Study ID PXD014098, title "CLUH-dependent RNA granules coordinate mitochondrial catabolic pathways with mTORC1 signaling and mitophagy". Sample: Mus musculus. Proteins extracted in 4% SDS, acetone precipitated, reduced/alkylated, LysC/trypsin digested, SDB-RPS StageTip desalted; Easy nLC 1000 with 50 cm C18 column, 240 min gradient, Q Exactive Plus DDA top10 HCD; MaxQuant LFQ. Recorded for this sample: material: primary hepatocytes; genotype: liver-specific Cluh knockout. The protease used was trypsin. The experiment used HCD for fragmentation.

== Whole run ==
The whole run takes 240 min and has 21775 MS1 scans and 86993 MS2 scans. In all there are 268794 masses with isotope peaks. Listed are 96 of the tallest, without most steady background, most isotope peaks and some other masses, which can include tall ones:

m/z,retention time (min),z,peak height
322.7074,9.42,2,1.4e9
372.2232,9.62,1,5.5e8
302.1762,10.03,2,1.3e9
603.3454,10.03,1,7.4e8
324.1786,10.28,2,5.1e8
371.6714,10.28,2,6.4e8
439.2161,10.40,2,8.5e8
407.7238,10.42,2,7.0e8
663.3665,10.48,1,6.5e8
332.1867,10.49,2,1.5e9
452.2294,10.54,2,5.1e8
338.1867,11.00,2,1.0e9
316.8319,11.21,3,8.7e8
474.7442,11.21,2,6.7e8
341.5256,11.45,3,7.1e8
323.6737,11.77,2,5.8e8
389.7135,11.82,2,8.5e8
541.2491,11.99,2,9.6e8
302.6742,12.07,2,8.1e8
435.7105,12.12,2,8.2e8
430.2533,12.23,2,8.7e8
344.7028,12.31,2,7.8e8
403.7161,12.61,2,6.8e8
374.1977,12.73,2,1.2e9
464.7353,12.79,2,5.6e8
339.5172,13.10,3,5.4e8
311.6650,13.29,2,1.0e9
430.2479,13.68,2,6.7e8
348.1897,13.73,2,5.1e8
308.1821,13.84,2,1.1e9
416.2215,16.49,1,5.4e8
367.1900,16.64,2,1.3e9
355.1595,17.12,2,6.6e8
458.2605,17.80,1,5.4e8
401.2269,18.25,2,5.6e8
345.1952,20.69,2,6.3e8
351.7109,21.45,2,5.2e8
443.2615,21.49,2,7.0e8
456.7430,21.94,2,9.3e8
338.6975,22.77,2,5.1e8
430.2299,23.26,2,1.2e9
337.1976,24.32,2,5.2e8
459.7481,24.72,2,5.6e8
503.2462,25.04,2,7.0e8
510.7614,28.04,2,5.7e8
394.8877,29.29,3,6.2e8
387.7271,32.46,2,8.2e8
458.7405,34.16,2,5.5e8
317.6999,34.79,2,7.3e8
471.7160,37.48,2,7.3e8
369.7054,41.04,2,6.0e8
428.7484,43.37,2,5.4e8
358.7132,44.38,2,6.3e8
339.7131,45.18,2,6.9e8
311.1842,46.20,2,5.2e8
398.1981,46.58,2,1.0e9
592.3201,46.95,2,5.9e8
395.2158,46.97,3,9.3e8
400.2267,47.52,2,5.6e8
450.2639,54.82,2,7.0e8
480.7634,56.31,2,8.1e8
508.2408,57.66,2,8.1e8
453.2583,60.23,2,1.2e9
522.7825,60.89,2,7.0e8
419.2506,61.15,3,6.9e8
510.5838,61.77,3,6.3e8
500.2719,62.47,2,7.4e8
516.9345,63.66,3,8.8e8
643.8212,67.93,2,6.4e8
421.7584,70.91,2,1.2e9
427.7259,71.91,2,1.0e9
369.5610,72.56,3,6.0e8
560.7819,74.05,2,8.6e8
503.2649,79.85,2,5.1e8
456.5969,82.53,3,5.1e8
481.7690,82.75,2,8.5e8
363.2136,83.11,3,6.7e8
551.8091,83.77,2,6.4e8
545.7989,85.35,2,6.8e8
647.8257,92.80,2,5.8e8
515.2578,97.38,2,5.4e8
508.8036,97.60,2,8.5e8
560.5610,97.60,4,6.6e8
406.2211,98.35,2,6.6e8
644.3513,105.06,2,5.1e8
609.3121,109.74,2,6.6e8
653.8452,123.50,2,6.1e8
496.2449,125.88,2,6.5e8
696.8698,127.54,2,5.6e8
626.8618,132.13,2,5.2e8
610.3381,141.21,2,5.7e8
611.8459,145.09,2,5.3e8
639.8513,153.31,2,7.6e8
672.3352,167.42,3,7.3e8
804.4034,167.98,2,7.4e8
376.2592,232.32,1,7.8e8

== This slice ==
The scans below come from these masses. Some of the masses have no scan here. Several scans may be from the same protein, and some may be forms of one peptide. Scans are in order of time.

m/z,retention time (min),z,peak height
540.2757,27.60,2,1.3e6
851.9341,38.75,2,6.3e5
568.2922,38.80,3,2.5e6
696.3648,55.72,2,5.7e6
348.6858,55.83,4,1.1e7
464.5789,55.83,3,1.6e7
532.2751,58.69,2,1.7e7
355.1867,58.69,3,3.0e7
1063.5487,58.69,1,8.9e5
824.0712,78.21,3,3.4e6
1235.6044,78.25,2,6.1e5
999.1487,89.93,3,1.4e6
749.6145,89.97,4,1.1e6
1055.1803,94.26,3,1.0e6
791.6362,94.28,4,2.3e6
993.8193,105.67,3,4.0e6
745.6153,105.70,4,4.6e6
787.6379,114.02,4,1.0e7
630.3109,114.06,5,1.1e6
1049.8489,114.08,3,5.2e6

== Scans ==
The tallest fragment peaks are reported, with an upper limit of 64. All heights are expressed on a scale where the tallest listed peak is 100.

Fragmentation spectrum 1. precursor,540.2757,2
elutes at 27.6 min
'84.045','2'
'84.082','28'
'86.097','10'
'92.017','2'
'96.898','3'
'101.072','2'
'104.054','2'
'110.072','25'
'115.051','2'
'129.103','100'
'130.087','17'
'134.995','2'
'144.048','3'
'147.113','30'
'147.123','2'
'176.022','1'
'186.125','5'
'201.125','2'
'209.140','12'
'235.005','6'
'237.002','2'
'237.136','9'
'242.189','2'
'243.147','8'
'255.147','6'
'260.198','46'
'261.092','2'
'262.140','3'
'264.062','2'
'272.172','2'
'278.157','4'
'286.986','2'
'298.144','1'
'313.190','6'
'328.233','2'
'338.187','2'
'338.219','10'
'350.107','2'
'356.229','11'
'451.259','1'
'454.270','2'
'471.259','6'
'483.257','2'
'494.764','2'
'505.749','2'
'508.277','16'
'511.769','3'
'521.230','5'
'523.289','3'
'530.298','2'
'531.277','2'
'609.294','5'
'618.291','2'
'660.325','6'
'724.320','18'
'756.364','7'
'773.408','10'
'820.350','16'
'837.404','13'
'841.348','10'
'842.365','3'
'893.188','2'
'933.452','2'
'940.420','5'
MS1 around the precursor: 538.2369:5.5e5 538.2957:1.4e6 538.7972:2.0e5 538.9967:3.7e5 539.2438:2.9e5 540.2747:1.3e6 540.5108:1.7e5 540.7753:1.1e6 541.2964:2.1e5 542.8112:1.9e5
ID: GGKLDM[+15.9949]SDLK
Confidence: 99%
Runners-up: none
Explained peaks: y_1 = 147.11, y_2 = 260.20, y_5 = 609.29, y_6 = 724.32, y_7 = 837.40, y_8^2+ = 483.26, y_9^2+ = 511.77, b_2 = 115.05, b_3 = 243.15, b_4 = 356.23, b_5 = 471.26, b_6 = 618.29, b_8 = 820.35, b_9 = 933.45, y_1-H2O = 129.10, y_1-NH3 = 130.09, y_2-H2O = 242.19, y_6-CH4SO = 660.33, y_7-CH4SO = 773.41, b_4-H2O = 338.22, a_4 = 328.23, p-CH4SO^2+ = 508.28, p-H2O^2+ = 531.28, imm(K-NH3) = 84.08, imm(L/I) = 86.10, imm(M) = 104.05

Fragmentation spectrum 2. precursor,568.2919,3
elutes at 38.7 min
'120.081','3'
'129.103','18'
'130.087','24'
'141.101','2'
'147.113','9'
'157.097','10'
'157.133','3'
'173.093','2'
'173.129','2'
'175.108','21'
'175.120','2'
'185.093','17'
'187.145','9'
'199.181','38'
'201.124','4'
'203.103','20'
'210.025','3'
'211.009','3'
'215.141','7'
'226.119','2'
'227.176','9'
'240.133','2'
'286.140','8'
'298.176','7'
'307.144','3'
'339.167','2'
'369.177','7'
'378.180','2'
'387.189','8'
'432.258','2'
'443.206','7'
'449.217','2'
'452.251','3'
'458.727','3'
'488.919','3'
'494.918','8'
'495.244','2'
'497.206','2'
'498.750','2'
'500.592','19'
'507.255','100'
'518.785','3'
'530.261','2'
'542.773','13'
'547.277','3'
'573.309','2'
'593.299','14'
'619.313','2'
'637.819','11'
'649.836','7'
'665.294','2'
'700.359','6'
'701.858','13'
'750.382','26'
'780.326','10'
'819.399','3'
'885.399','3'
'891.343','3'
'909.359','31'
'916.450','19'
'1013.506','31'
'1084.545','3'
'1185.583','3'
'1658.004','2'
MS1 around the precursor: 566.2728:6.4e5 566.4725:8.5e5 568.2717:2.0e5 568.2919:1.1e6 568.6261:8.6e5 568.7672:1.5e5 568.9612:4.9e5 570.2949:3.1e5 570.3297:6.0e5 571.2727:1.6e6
ID: TTTTITAPPSGNEREK
Confidence: 99%
Runners-up: none
Explained peaks: y_1 = 147.11, y_3 = 432.26, y_7 = 819.40, y_8 = 916.45, y_8^2+ = 458.73, y_9 = 1013.51, y_9^2+ = 507.26, y_10 = 1084.55, y_10^2+ = 542.77, y_11 = 1185.58, y_11^2+ = 593.30, y_12^2+ = 649.84, y_13^2+ = 700.36, b_2 = 203.10, y_1-H2O = 129.10, y_1-NH3 = 130.09, y_9-NH3^2+ = 498.75, b_2-H2O = 185.09, b_3-H2O = 286.14, b_4-H2O = 387.19, a_2 = 175.11, int(TA) = 173.09, int(TI-CO) = 187.15, int(TI) = 215.14, int(PPSG) = 339.17

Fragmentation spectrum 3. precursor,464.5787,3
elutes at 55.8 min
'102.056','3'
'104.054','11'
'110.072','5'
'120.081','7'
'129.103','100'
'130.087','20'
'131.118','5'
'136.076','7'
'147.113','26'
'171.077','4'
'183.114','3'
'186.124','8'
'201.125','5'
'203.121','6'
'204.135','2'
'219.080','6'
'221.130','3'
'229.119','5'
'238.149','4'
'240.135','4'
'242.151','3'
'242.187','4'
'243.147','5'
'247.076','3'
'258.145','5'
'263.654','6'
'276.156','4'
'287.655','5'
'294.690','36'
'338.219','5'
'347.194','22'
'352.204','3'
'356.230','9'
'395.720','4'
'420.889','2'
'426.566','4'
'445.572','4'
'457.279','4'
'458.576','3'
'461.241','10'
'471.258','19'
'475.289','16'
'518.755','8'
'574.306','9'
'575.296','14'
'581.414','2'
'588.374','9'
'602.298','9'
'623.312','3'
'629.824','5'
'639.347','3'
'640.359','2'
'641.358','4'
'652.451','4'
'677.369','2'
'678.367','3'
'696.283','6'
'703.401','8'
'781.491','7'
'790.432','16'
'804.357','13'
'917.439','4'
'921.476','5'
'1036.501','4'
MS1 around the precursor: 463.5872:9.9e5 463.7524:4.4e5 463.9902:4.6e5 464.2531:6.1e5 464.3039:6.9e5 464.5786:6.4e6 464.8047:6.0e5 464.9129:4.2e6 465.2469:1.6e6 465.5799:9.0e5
Relative to scan 1, this peptide measures about 312.18 Da heavier. Shared peaks include that scan's b_3, b_4, b_5 and y_1. Shifted by that mass, divided by the ion's charge: scan 1's y_5 to 921.48 (y_8 here), y_6 to 1036.50 (y_9 here), y_8^2+ to 639.35 (y_11^2+ here).
ID: GGKLDMSDLKAEK
Confidence: 99%
Runners-up: none
Explained peaks: y_1 = 147.11, y_2 = 276.16, y_3 = 347.19, y_4 = 475.29, y_4^2+ = 238.15, y_5 = 588.37, y_5^2+ = 294.69, y_6 = 703.40, y_6^2+ = 352.20, y_7 = 790.43, y_7^2+ = 395.72, y_8 = 921.48, y_8^2+ = 461.24, y_9 = 1036.50, y_9^2+ = 518.76, y_10^2+ = 575.30, y_11^2+ = 639.35, y_11^3+ = 426.57, y_12^3+ = 445.57, b_3 = 243.15, b_4 = 356.23, b_5 = 471.26, b_6 = 602.30, b_8 = 804.36, b_9 = 917.44, b_12^2+ = 623.31, y_1-H2O = 129.10, y_1-NH3 = 130.09, y_2-H2O = 258.15, y_4-H2O = 457.28, b_4-H2O = 338.22, a_6 = 574.31, p-H2O^3+ = 458.58, int(GK) = 186.12, int(LD-CO) = 201.13, int(MS) = 219.08, int(LD) = 229.12, int(KL) = 242.19, int(DM) = 247.08, imm(E) = 102.06, imm(M) = 104.05

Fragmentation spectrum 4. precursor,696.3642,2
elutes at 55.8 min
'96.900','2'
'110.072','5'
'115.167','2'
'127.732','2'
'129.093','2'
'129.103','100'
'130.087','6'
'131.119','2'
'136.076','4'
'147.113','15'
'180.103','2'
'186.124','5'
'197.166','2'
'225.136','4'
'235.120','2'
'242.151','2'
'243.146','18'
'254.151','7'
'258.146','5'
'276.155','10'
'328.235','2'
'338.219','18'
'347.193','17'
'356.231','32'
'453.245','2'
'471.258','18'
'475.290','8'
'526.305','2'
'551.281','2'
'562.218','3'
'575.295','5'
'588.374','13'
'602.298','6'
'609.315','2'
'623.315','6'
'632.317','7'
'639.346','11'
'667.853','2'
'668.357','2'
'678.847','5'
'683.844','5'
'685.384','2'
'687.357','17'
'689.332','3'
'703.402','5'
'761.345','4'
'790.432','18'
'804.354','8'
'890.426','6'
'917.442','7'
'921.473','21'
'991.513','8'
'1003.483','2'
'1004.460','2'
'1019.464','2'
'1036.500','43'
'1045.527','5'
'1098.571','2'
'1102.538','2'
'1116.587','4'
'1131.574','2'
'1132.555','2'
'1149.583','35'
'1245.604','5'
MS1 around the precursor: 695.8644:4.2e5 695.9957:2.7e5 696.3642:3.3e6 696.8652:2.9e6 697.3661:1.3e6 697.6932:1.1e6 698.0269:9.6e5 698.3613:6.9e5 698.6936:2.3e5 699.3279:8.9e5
The same neutral mass as scan 3, in a different charge state and at about the same time. Shared peaks include scan 3's y_4, y_5, y_6, y_7, y_8, y_9, y_10^2+ and y_11^2+.
ID: GGKLDMSDLKAEK
Confidence: 99%
Runners-up: none
Explained peaks: y_1 = 147.11, y_2 = 276.16, y_3 = 347.19, y_4 = 475.29, y_5 = 588.37, y_6 = 703.40, y_7 = 790.43, y_8 = 921.47, y_9 = 1036.50, y_10 = 1149.58, y_10^2+ = 575.30, y_11^2+ = 639.35, y_12^2+ = 667.85, b_3 = 243.15, b_4 = 356.23, b_5 = 471.26, b_6 = 602.30, b_7 = 689.33, b_8 = 804.35, b_9 = 917.44, b_10 = 1045.53, b_11 = 1116.59, b_12 = 1245.60, b_12^2+ = 623.32, y_1-H2O = 129.10, y_1-NH3 = 130.09, y_2-H2O = 258.15, y_6-H2O = 685.38, y_9-NH3 = 1019.46, y_10-H2O = 1131.57, y_10-NH3 = 1132.56, b_3-H2O = 225.14, b_4-H2O = 338.22, b_5-H2O = 453.25, b_11-H2O = 1098.57, a_4 = 328.24, p-H2O^2+ = 687.36, int(GK) = 186.12, y_12^2+ 13C = 668.36

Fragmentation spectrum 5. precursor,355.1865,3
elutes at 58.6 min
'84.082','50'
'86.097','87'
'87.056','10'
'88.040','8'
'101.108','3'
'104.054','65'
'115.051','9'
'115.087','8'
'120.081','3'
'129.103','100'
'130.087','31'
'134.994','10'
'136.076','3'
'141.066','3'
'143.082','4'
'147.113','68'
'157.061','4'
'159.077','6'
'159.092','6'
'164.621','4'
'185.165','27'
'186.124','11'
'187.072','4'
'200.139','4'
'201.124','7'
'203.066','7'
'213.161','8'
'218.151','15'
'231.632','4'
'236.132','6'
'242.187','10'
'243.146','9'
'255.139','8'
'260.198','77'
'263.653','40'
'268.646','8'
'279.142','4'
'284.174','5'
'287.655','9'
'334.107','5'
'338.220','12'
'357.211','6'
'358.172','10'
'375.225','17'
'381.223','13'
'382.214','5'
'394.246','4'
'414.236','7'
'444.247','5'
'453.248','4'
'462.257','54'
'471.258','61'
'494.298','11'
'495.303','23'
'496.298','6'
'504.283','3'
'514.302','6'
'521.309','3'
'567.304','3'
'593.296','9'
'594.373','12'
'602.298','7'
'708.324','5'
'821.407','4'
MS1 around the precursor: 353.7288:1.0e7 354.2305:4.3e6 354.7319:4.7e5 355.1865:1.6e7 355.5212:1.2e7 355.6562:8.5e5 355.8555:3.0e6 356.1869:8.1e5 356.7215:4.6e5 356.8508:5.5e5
Against scan 1, the neutral mass is about 16.00 Da lighter. Recurring here: scan 1's b_2, b_3, b_5, y_1 and y_2. Shifted by that mass: that scan's b_6 to 602.30, y_5 to 593.30, y_6 to 708.32, y_7 to 821.41.
ID: GGKLDMSDLK
Confidence: 99%
Runners-up: none
Explained peaks: y_1 = 147.11, y_2 = 260.20, y_3 = 375.23, y_4 = 462.26, y_4^2+ = 231.63, y_5 = 593.30, y_6 = 708.32, y_7 = 821.41, b_2 = 115.05, b_3 = 243.15, b_5 = 471.26, b_5^2+ = 236.13, b_6 = 602.30, y_1-H2O = 129.10, y_1-NH3 = 130.09, y_2-H2O = 242.19, y_3-H2O = 357.21, y_4-H2O = 444.25, b_4-H2O = 338.22, b_5-H2O = 453.25, a_2 = 87.06, int(GK) = 186.12, int(SD) = 203.07, int(DMS) = 334.11, int(GKLD) = 414.24, imm(K-NH3) = 84.08, imm(L/I) = 86.10, imm(D) = 88.04, imm(K) = 101.11, imm(M) = 104.05

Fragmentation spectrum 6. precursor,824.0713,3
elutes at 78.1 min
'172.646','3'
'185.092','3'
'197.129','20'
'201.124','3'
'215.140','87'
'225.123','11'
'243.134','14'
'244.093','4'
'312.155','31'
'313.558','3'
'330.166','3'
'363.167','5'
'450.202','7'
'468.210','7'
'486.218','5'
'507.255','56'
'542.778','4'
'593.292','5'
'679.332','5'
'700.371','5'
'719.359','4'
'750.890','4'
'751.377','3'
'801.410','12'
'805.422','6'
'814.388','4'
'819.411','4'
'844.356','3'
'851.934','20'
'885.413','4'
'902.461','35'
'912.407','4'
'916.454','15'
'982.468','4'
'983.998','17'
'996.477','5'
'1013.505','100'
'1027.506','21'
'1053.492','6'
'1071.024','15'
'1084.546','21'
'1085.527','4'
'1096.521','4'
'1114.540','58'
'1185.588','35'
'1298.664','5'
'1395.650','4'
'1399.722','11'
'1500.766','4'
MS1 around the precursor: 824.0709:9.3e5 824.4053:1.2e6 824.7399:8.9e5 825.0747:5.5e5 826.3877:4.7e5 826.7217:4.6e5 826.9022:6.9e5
Relative to scan 2, this peptide measures about 767.34 Da heavier. Recurring here: that scan's y_8, y_9, y_9^2+, y_10, y_10^2+, y_11, y_11^2+ and y_13^2+.
ID: EISSSYTTTTTITAPPSGNEREK
Confidence: 99%
Runners-up: none
Explained peaks: y_8 = 916.45, y_9 = 1013.51, y_9^2+ = 507.26, y_10 = 1084.55, y_10^2+ = 542.78, y_11 = 1185.59, y_11^2+ = 593.29, y_12 = 1298.66, y_13 = 1399.72, y_13^2+ = 700.37, y_14 = 1500.77, y_14^2+ = 750.89, y_15^2+ = 801.41, y_16^2+ = 851.93, y_17^2+ = 902.46, y_18^2+ = 984.00, y_19^2+ = 1027.51, y_20^2+ = 1071.02, y_21^2+ = 1114.54, b_2 = 243.13, b_3 = 330.17, y_9-NH3 = 996.48, b_2-H2O = 225.12, b_3-H2O = 312.16, b_5-H2O = 486.22, a_2 = 215.14, int(PS) = 185.09, int(IS) = 201.12, int(NE) = 244.09

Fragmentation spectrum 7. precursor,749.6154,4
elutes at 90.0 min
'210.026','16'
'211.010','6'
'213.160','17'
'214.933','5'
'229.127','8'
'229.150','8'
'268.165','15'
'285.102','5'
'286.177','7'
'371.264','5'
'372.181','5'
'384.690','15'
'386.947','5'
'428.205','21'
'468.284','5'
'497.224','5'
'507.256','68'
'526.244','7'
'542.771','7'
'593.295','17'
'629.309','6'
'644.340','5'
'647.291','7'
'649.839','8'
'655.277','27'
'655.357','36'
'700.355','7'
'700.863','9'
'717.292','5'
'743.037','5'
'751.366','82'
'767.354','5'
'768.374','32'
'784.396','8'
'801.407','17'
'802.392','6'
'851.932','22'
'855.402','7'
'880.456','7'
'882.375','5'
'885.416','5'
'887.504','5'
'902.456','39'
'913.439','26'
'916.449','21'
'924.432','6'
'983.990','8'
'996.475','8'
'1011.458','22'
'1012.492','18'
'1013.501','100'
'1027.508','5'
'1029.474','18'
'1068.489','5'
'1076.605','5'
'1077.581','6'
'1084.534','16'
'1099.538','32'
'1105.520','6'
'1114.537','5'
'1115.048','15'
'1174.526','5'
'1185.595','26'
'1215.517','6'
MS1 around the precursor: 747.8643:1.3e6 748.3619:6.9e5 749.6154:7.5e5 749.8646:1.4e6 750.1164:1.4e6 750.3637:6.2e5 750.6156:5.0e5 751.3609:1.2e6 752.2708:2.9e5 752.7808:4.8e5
Relative to scan 6, this peptide measures about 525.24 Da heavier. Shared peaks include that scan's y_11^2+, y_13^2+, y_15^2+, y_16^2+, y_17^2+, y_18^2+, y_19^2+ and y_21^2+. Moved by the same mass: that scan's b_2 to 768.37 (b_6 here), b_3 to 855.40 (b_7 here).
ID: HM[+15.9949]LQEISSSYTTTTTITAPPSGNEREK
Confidence: 90%
Runners-up: H[+15.9949]MLQEISSSYTTTTTITAPPSGNEREK - 5%
The site of the modification is ambiguous.
Explained peaks for the first candidate: y_8 = 916.45, y_9 = 1013.50, y_9^2+ = 507.26, y_10 = 1084.53, y_10^2+ = 542.77, y_11 = 1185.60, y_11^2+ = 593.30, y_12^2+ = 649.84, y_13^2+ = 700.36, y_15^2+ = 801.41, y_16^2+ = 851.93, y_17^2+ = 902.46, y_18^2+ = 983.99, y_19^2+ = 1027.51, y_21^2+ = 1114.54, b_2 = 285.10, b_4 = 526.24, b_6 = 768.37, b_6^2+ = 384.69, b_7 = 855.40, b_7^2+ = 428.21, b_9 = 1029.47, b_11^2+ = 647.29, y_9-NH3 = 996.48, y_21-H2O^2+ = 1105.52, b_8-H2O = 924.43, b_9-H2O = 1011.46, b_10-H2O = 1174.53, int(ITA-H2O) = 268.17, int(ITA) = 286.18, y_13^2+ 13C = 700.86

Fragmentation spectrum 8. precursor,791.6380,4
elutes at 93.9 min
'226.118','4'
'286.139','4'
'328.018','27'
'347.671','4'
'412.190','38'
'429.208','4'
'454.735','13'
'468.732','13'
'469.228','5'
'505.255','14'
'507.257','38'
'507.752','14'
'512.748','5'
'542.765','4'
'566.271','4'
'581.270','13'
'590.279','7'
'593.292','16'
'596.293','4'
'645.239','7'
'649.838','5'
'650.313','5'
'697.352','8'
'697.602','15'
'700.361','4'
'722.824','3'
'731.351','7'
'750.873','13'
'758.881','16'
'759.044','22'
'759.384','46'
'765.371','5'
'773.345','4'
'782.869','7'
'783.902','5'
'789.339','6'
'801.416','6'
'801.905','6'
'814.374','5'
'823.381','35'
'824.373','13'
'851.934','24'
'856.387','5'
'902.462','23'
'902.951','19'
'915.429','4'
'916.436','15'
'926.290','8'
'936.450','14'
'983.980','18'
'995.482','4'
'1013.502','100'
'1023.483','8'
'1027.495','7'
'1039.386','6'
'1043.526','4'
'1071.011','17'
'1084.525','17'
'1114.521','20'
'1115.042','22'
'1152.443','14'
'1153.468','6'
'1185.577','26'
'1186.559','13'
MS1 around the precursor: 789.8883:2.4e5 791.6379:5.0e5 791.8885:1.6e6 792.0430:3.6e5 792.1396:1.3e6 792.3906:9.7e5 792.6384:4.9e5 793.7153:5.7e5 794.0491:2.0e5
Relative to scan 7, this peptide measures about 168.09 Da heavier. Recurring here: scan 7's y_12^2+, y_13^2+, y_15^2+, y_16^2+, y_17^2+, y_18^2+, y_19^2+ and y_21^2+. Shifted by that mass, divided by the ion's charge: that scan's b_6 to 936.45 (b_8 here), b_6^2+ to 468.73 (b_8^2+ here), b_7 to 1023.48 (b_9 here), b_11^2+ to 731.35 (b_13^2+ here).
ID: PAHM[+15.9949]LQEISSSYTTTTTITAPPSGNEREK
Confidence: 99%
Runners-up: none
Explained peaks: y_8 = 916.44, y_9 = 1013.50, y_9^2+ = 507.26, y_10 = 1084.53, y_10^2+ = 542.77, y_11 = 1185.58, y_11^2+ = 593.29, y_12^2+ = 649.84, y_13^2+ = 700.36, y_14^2+ = 750.87, y_15^2+ = 801.42, y_16^2+ = 851.93, y_17^2+ = 902.46, y_18^2+ = 983.98, y_19^2+ = 1027.50, y_20^2+ = 1071.01, y_21^2+ = 1114.52, b_5 = 566.27, b_6^2+ = 347.67, b_7 = 823.38, b_7^2+ = 412.19, b_8 = 936.45, b_8^2+ = 468.73, b_9 = 1023.48, b_13^2+ = 731.35, y_9-H2O = 995.48, b_11-H2O^2+ = 590.28, b_13-NH3^2+ = 722.82, b_14-NH3^2+ = 773.35

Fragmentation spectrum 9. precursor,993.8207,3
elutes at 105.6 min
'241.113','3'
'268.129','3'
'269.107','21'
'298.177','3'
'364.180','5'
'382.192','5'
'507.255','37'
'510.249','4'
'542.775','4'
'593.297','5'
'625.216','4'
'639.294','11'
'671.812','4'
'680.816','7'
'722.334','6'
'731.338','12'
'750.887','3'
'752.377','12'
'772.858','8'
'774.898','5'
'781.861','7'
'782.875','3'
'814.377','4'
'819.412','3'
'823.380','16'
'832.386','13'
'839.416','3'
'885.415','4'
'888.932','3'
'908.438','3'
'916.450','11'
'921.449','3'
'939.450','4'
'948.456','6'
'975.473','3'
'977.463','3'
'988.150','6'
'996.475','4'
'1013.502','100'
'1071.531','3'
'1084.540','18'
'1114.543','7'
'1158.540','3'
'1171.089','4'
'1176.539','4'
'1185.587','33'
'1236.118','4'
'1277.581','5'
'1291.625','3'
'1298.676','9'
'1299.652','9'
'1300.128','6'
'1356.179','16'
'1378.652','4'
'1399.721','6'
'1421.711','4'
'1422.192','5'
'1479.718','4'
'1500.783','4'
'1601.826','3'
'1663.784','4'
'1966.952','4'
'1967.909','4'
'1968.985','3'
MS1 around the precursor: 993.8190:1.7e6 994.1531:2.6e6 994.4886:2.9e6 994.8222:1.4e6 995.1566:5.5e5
Against scan 7, the neutral mass is about 15.99 Da lighter. Recurring here: that scan's y_8, y_9, y_9^2+, y_10, y_10^2+, y_11, y_11^2+ and y_21^2+. Shifted by that mass: that scan's b_2 to 269.11, b_4 to 510.25, b_6 to 752.38, b_7 to 839.42.
ID: HMLQEISSSYTTTTTITAPPSGNEREK
Confidence: 99%
Runners-up: none
Explained peaks: y_8 = 916.45, y_9 = 1013.50, y_9^2+ = 507.26, y_10 = 1084.54, y_10^2+ = 542.78, y_11 = 1185.59, y_11^2+ = 593.30, y_12 = 1298.68, y_13 = 1399.72, y_14 = 1500.78, y_14^2+ = 750.89, y_15 = 1601.83, y_21^2+ = 1114.54, y_22^2+ = 1171.09, y_25^2+ = 1356.18, y_26^2+ = 1421.71, b_2 = 269.11, b_3 = 382.19, b_4 = 510.25, b_5 = 639.29, b_6 = 752.38, b_7 = 839.42, b_10 = 1176.54, b_11 = 1277.58, b_17^2+ = 948.46, b_18 = 1966.95, y_9-NH3 = 996.48, b_3-H2O = 364.18, b_8-H2O = 908.44, b_10-H2O = 1158.54, b_12-H2O^2+ = 680.82, b_13-H2O^2+ = 731.34, b_14-H2O^2+ = 781.86, b_15-H2O = 1663.78, b_15-H2O^2+ = 832.39, b_16-H2O^2+ = 888.93, b_17-H2O^2+ = 939.45, b_18-NH3^2+ = 975.47, a_2 = 241.11, p-NH3^3+ = 988.15

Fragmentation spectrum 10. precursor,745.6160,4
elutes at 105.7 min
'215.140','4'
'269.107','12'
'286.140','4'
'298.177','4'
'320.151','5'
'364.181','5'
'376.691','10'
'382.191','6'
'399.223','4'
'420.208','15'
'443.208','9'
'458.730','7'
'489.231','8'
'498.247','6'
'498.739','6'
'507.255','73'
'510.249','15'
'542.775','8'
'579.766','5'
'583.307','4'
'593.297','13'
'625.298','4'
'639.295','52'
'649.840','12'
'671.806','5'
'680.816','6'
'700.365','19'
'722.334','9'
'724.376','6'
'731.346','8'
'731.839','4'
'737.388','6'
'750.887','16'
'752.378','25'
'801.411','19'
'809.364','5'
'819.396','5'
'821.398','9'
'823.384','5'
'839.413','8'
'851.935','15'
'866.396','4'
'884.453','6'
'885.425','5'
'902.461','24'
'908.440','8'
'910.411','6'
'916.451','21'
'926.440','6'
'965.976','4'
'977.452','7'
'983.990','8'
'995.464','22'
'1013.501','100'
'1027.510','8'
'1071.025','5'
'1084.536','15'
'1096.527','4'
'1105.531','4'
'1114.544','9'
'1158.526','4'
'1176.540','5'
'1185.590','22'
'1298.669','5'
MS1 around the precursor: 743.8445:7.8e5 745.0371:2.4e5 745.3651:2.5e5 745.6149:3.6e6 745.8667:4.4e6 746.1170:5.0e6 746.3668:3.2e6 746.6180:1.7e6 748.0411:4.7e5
Same neutral mass as scan 9, in a different charge state and at about the same time. Recurring here: that scan's y_9^2+, y_10, y_10^2+, y_11, y_11^2+, y_12, y_14^2+ and y_21^2+.
ID: HMLQEISSSYTTTTTITAPPSGNEREK
Confidence: 99%
Runners-up: none
Explained peaks: y_7 = 819.40, y_8 = 916.45, y_8^2+ = 458.73, y_9 = 1013.50, y_9^2+ = 507.26, y_10 = 1084.54, y_10^2+ = 542.78, y_11 = 1185.59, y_11^2+ = 593.30, y_12 = 1298.67, y_12^2+ = 649.84, y_13^2+ = 700.37, y_14^2+ = 750.89, y_15^2+ = 801.41, y_16^2+ = 851.94, y_17^2+ = 902.46, y_19^2+ = 1027.51, y_20^2+ = 1071.03, y_21^2+ = 1114.54, b_2 = 269.11, b_3 = 382.19, b_4 = 510.25, b_5 = 639.30, b_5^2+ = 320.15, b_6 = 752.38, b_6^2+ = 376.69, b_7 = 839.41, b_7^2+ = 420.21, b_8 = 926.44, b_10 = 1176.54, y_9-H2O^2+ = 498.25, y_9-NH3^2+ = 498.74, y_21-H2O^2+ = 1105.53, b_3-H2O = 364.18, b_7-H2O = 821.40, b_8-H2O = 908.44, b_9-H2O = 995.46, b_10-H2O = 1158.53, b_10-H2O^2+ = 579.77, b_12-H2O^2+ = 680.82, b_13-H2O^2+ = 731.35, b_13-NH3^2+ = 731.84, int(TI) = 215.14

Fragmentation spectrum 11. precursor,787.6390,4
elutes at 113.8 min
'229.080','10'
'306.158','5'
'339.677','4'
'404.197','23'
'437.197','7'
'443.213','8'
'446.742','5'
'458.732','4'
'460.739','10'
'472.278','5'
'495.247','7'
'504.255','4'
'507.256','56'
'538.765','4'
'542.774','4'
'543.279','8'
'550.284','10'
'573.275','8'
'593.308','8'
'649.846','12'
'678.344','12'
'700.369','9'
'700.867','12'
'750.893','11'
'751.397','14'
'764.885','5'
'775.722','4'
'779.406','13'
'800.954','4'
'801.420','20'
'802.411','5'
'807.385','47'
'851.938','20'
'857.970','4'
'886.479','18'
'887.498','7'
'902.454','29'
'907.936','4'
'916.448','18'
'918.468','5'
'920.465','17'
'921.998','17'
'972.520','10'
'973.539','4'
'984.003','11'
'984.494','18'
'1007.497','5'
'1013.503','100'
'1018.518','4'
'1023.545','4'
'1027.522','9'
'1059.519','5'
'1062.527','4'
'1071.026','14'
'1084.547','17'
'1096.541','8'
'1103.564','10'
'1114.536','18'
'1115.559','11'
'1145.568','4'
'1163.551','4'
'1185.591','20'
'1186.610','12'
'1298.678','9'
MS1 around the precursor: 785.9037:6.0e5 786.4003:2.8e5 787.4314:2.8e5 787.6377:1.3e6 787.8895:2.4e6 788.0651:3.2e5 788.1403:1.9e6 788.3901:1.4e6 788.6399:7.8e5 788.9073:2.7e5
Against scan 8, this peptide measures about 16.00 Da lighter. Recurring here: scan 8's y_12^2+, y_13^2+, y_15^2+, y_16^2+, y_17^2+, y_18^2+, y_20^2+ and y_21^2+. Shifted by that mass, divided by the ion's charge: scan 8's b_5 to 550.28, b_6^2+ to 339.68, b_7 to 807.39, b_7^2+ to 404.20, b_8 to 920.47.
ID: PAHMLQEISSSYTTTTTITAPPSGNEREK
Confidence: 99%
Runners-up: none
Explained peaks: y_8 = 916.45, y_8^2+ = 458.73, y_9 = 1013.50, y_9^2+ = 507.26, y_10 = 1084.55, y_10^2+ = 542.77, y_11 = 1185.59, y_11^2+ = 593.31, y_12 = 1298.68, y_12^2+ = 649.85, y_13^2+ = 700.37, y_14^2+ = 750.89, y_15^2+ = 801.42, y_16^2+ = 851.94, y_17^2+ = 902.45, y_18^2+ = 984.00, y_19^2+ = 1027.52, y_20^2+ = 1071.03, y_21^2+ = 1114.54, b_3 = 306.16, b_4 = 437.20, b_5 = 550.28, b_6 = 678.34, b_6^2+ = 339.68, b_7 = 807.39, b_7^2+ = 404.20, b_8 = 920.47, b_8^2+ = 460.74, b_9 = 1007.50, b_9^2+ = 504.26, y_4-H2O = 543.28, y_19-H2O^2+ = 1018.52, y_20-NH3^2+ = 1062.53, b_9-H2O^2+ = 495.25, b_10-H2O^2+ = 538.77, b_11-H2O = 1163.55, b_20-NH3^2+ = 1059.52, y_13^2+ 13C = 700.87, y_14^2+ 13C = 751.40

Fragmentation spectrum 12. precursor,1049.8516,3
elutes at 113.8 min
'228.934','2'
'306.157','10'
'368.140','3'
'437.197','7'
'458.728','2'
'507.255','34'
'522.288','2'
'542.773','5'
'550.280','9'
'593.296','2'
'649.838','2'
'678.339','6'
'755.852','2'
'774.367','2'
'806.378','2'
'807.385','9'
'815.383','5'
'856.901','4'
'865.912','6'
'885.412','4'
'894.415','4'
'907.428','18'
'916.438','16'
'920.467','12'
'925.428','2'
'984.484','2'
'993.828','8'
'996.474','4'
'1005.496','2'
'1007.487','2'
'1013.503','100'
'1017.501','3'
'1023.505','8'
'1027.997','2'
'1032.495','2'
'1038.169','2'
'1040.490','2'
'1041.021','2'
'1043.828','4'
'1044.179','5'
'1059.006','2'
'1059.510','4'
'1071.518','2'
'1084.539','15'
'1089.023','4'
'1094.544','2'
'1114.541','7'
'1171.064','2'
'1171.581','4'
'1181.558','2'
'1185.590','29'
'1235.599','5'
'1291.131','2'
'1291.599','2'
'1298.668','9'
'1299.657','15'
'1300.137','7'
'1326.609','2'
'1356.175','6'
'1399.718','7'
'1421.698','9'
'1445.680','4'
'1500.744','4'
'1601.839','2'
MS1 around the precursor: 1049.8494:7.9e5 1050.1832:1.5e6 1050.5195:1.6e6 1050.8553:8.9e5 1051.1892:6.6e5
Same neutral mass as scan 11, at another charge and at about the same time. Recurring here: scan 11's y_9^2+, y_10, y_10^2+, y_11, y_11^2+, y_12, y_12^2+ and y_21^2+.
ID: PAHMLQEISSSYTTTTTITAPPSGNEREK
Confidence: 99%
Runners-up: none
Explained peaks: y_8 = 916.44, y_8^2+ = 458.73, y_9 = 1013.50, y_9^2+ = 507.26, y_10 = 1084.54, y_10^2+ = 542.77, y_11 = 1185.59, y_11^2+ = 593.30, y_12 = 1298.67, y_12^2+ = 649.84, y_13 = 1399.72, y_14 = 1500.74, y_21^2+ = 1114.54, y_22^2+ = 1171.06, y_23^2+ = 1235.60, y_25^2+ = 1356.18, y_26^2+ = 1421.70, y_28^3+ = 1017.50, b_3 = 306.16, b_4 = 437.20, b_5 = 550.28, b_6 = 678.34, b_7 = 807.39, b_8 = 920.47, b_9 = 1007.49, b_10 = 1094.54, b_11 = 1181.56, b_13 = 1445.68, b_17^2+ = 925.43, b_19^2+ = 1032.50, y_9-NH3 = 996.47, y_24-NH3^2+ = 1291.13, b_12-H2O = 1326.61, b_15-H2O^2+ = 815.38, b_16-H2O^2+ = 865.91, b_19-H2O^2+ = 1023.51, b_20-H2O^2+ = 1059.01, b_20-NH3^2+ = 1059.51, a_5 = 522.29, p-NH3^3+ = 1044.18

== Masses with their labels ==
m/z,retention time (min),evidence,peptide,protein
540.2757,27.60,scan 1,GGKLDM[+15.9949]SDLK,Scd1 (or a close relative)
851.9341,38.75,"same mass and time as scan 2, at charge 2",TTTTITAPPSGNEREK,Scd1
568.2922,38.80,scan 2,TTTTITAPPSGNEREK,Scd1
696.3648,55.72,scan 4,GGKLDMSDLKAEK,Scd1 (or a close relative)
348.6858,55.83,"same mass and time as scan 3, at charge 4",GGKLDMSDLKAEK,Scd1 (or a close relative)
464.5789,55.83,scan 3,GGKLDMSDLKAEK,Scd1 (or a close relative)
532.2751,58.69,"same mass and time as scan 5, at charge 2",GGKLDMSDLK,Scd1 (or a close relative)
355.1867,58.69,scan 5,GGKLDMSDLK,Scd1 (or a close relative)
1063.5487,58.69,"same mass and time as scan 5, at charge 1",GGKLDMSDLK,Scd1 (or a close relative)
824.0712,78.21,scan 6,EISSSYTTTTTITAPPSGNEREK,Scd1
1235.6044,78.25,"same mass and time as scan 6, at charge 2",EISSSYTTTTTITAPPSGNEREK,Scd1
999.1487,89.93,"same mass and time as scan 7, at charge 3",HM[+15.9949]LQEISSSYTTTTTITAPPSGNEREK (site uncertain),Scd1
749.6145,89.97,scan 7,HM[+15.9949]LQEISSSYTTTTTITAPPSGNEREK (site uncertain),Scd1
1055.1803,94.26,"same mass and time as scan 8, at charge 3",PAHM[+15.9949]LQEISSSYTTTTTITAPPSGNEREK,Scd1
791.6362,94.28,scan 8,PAHM[+15.9949]LQEISSSYTTTTTITAPPSGNEREK,Scd1
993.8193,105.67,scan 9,HMLQEISSSYTTTTTITAPPSGNEREK,Scd1
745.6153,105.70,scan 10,HMLQEISSSYTTTTTITAPPSGNEREK,Scd1
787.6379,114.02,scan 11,PAHMLQEISSSYTTTTTITAPPSGNEREK,Scd1
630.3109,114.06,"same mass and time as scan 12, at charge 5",PAHMLQEISSSYTTTTTITAPPSGNEREK,Scd1
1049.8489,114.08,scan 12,PAHMLQEISSSYTTTTTITAPPSGNEREK,Scd1

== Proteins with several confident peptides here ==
- Scans 1, 2, 3, 4, 5, 6, 7, 8, 9, 10, 11 and 12: 6 peptides of Acyl-CoA desaturase 1 (Scd1, P13516). These scans cover residues 2-30 and 193-205 of its 355 residues. 2 of the peptides could also come from a close relative.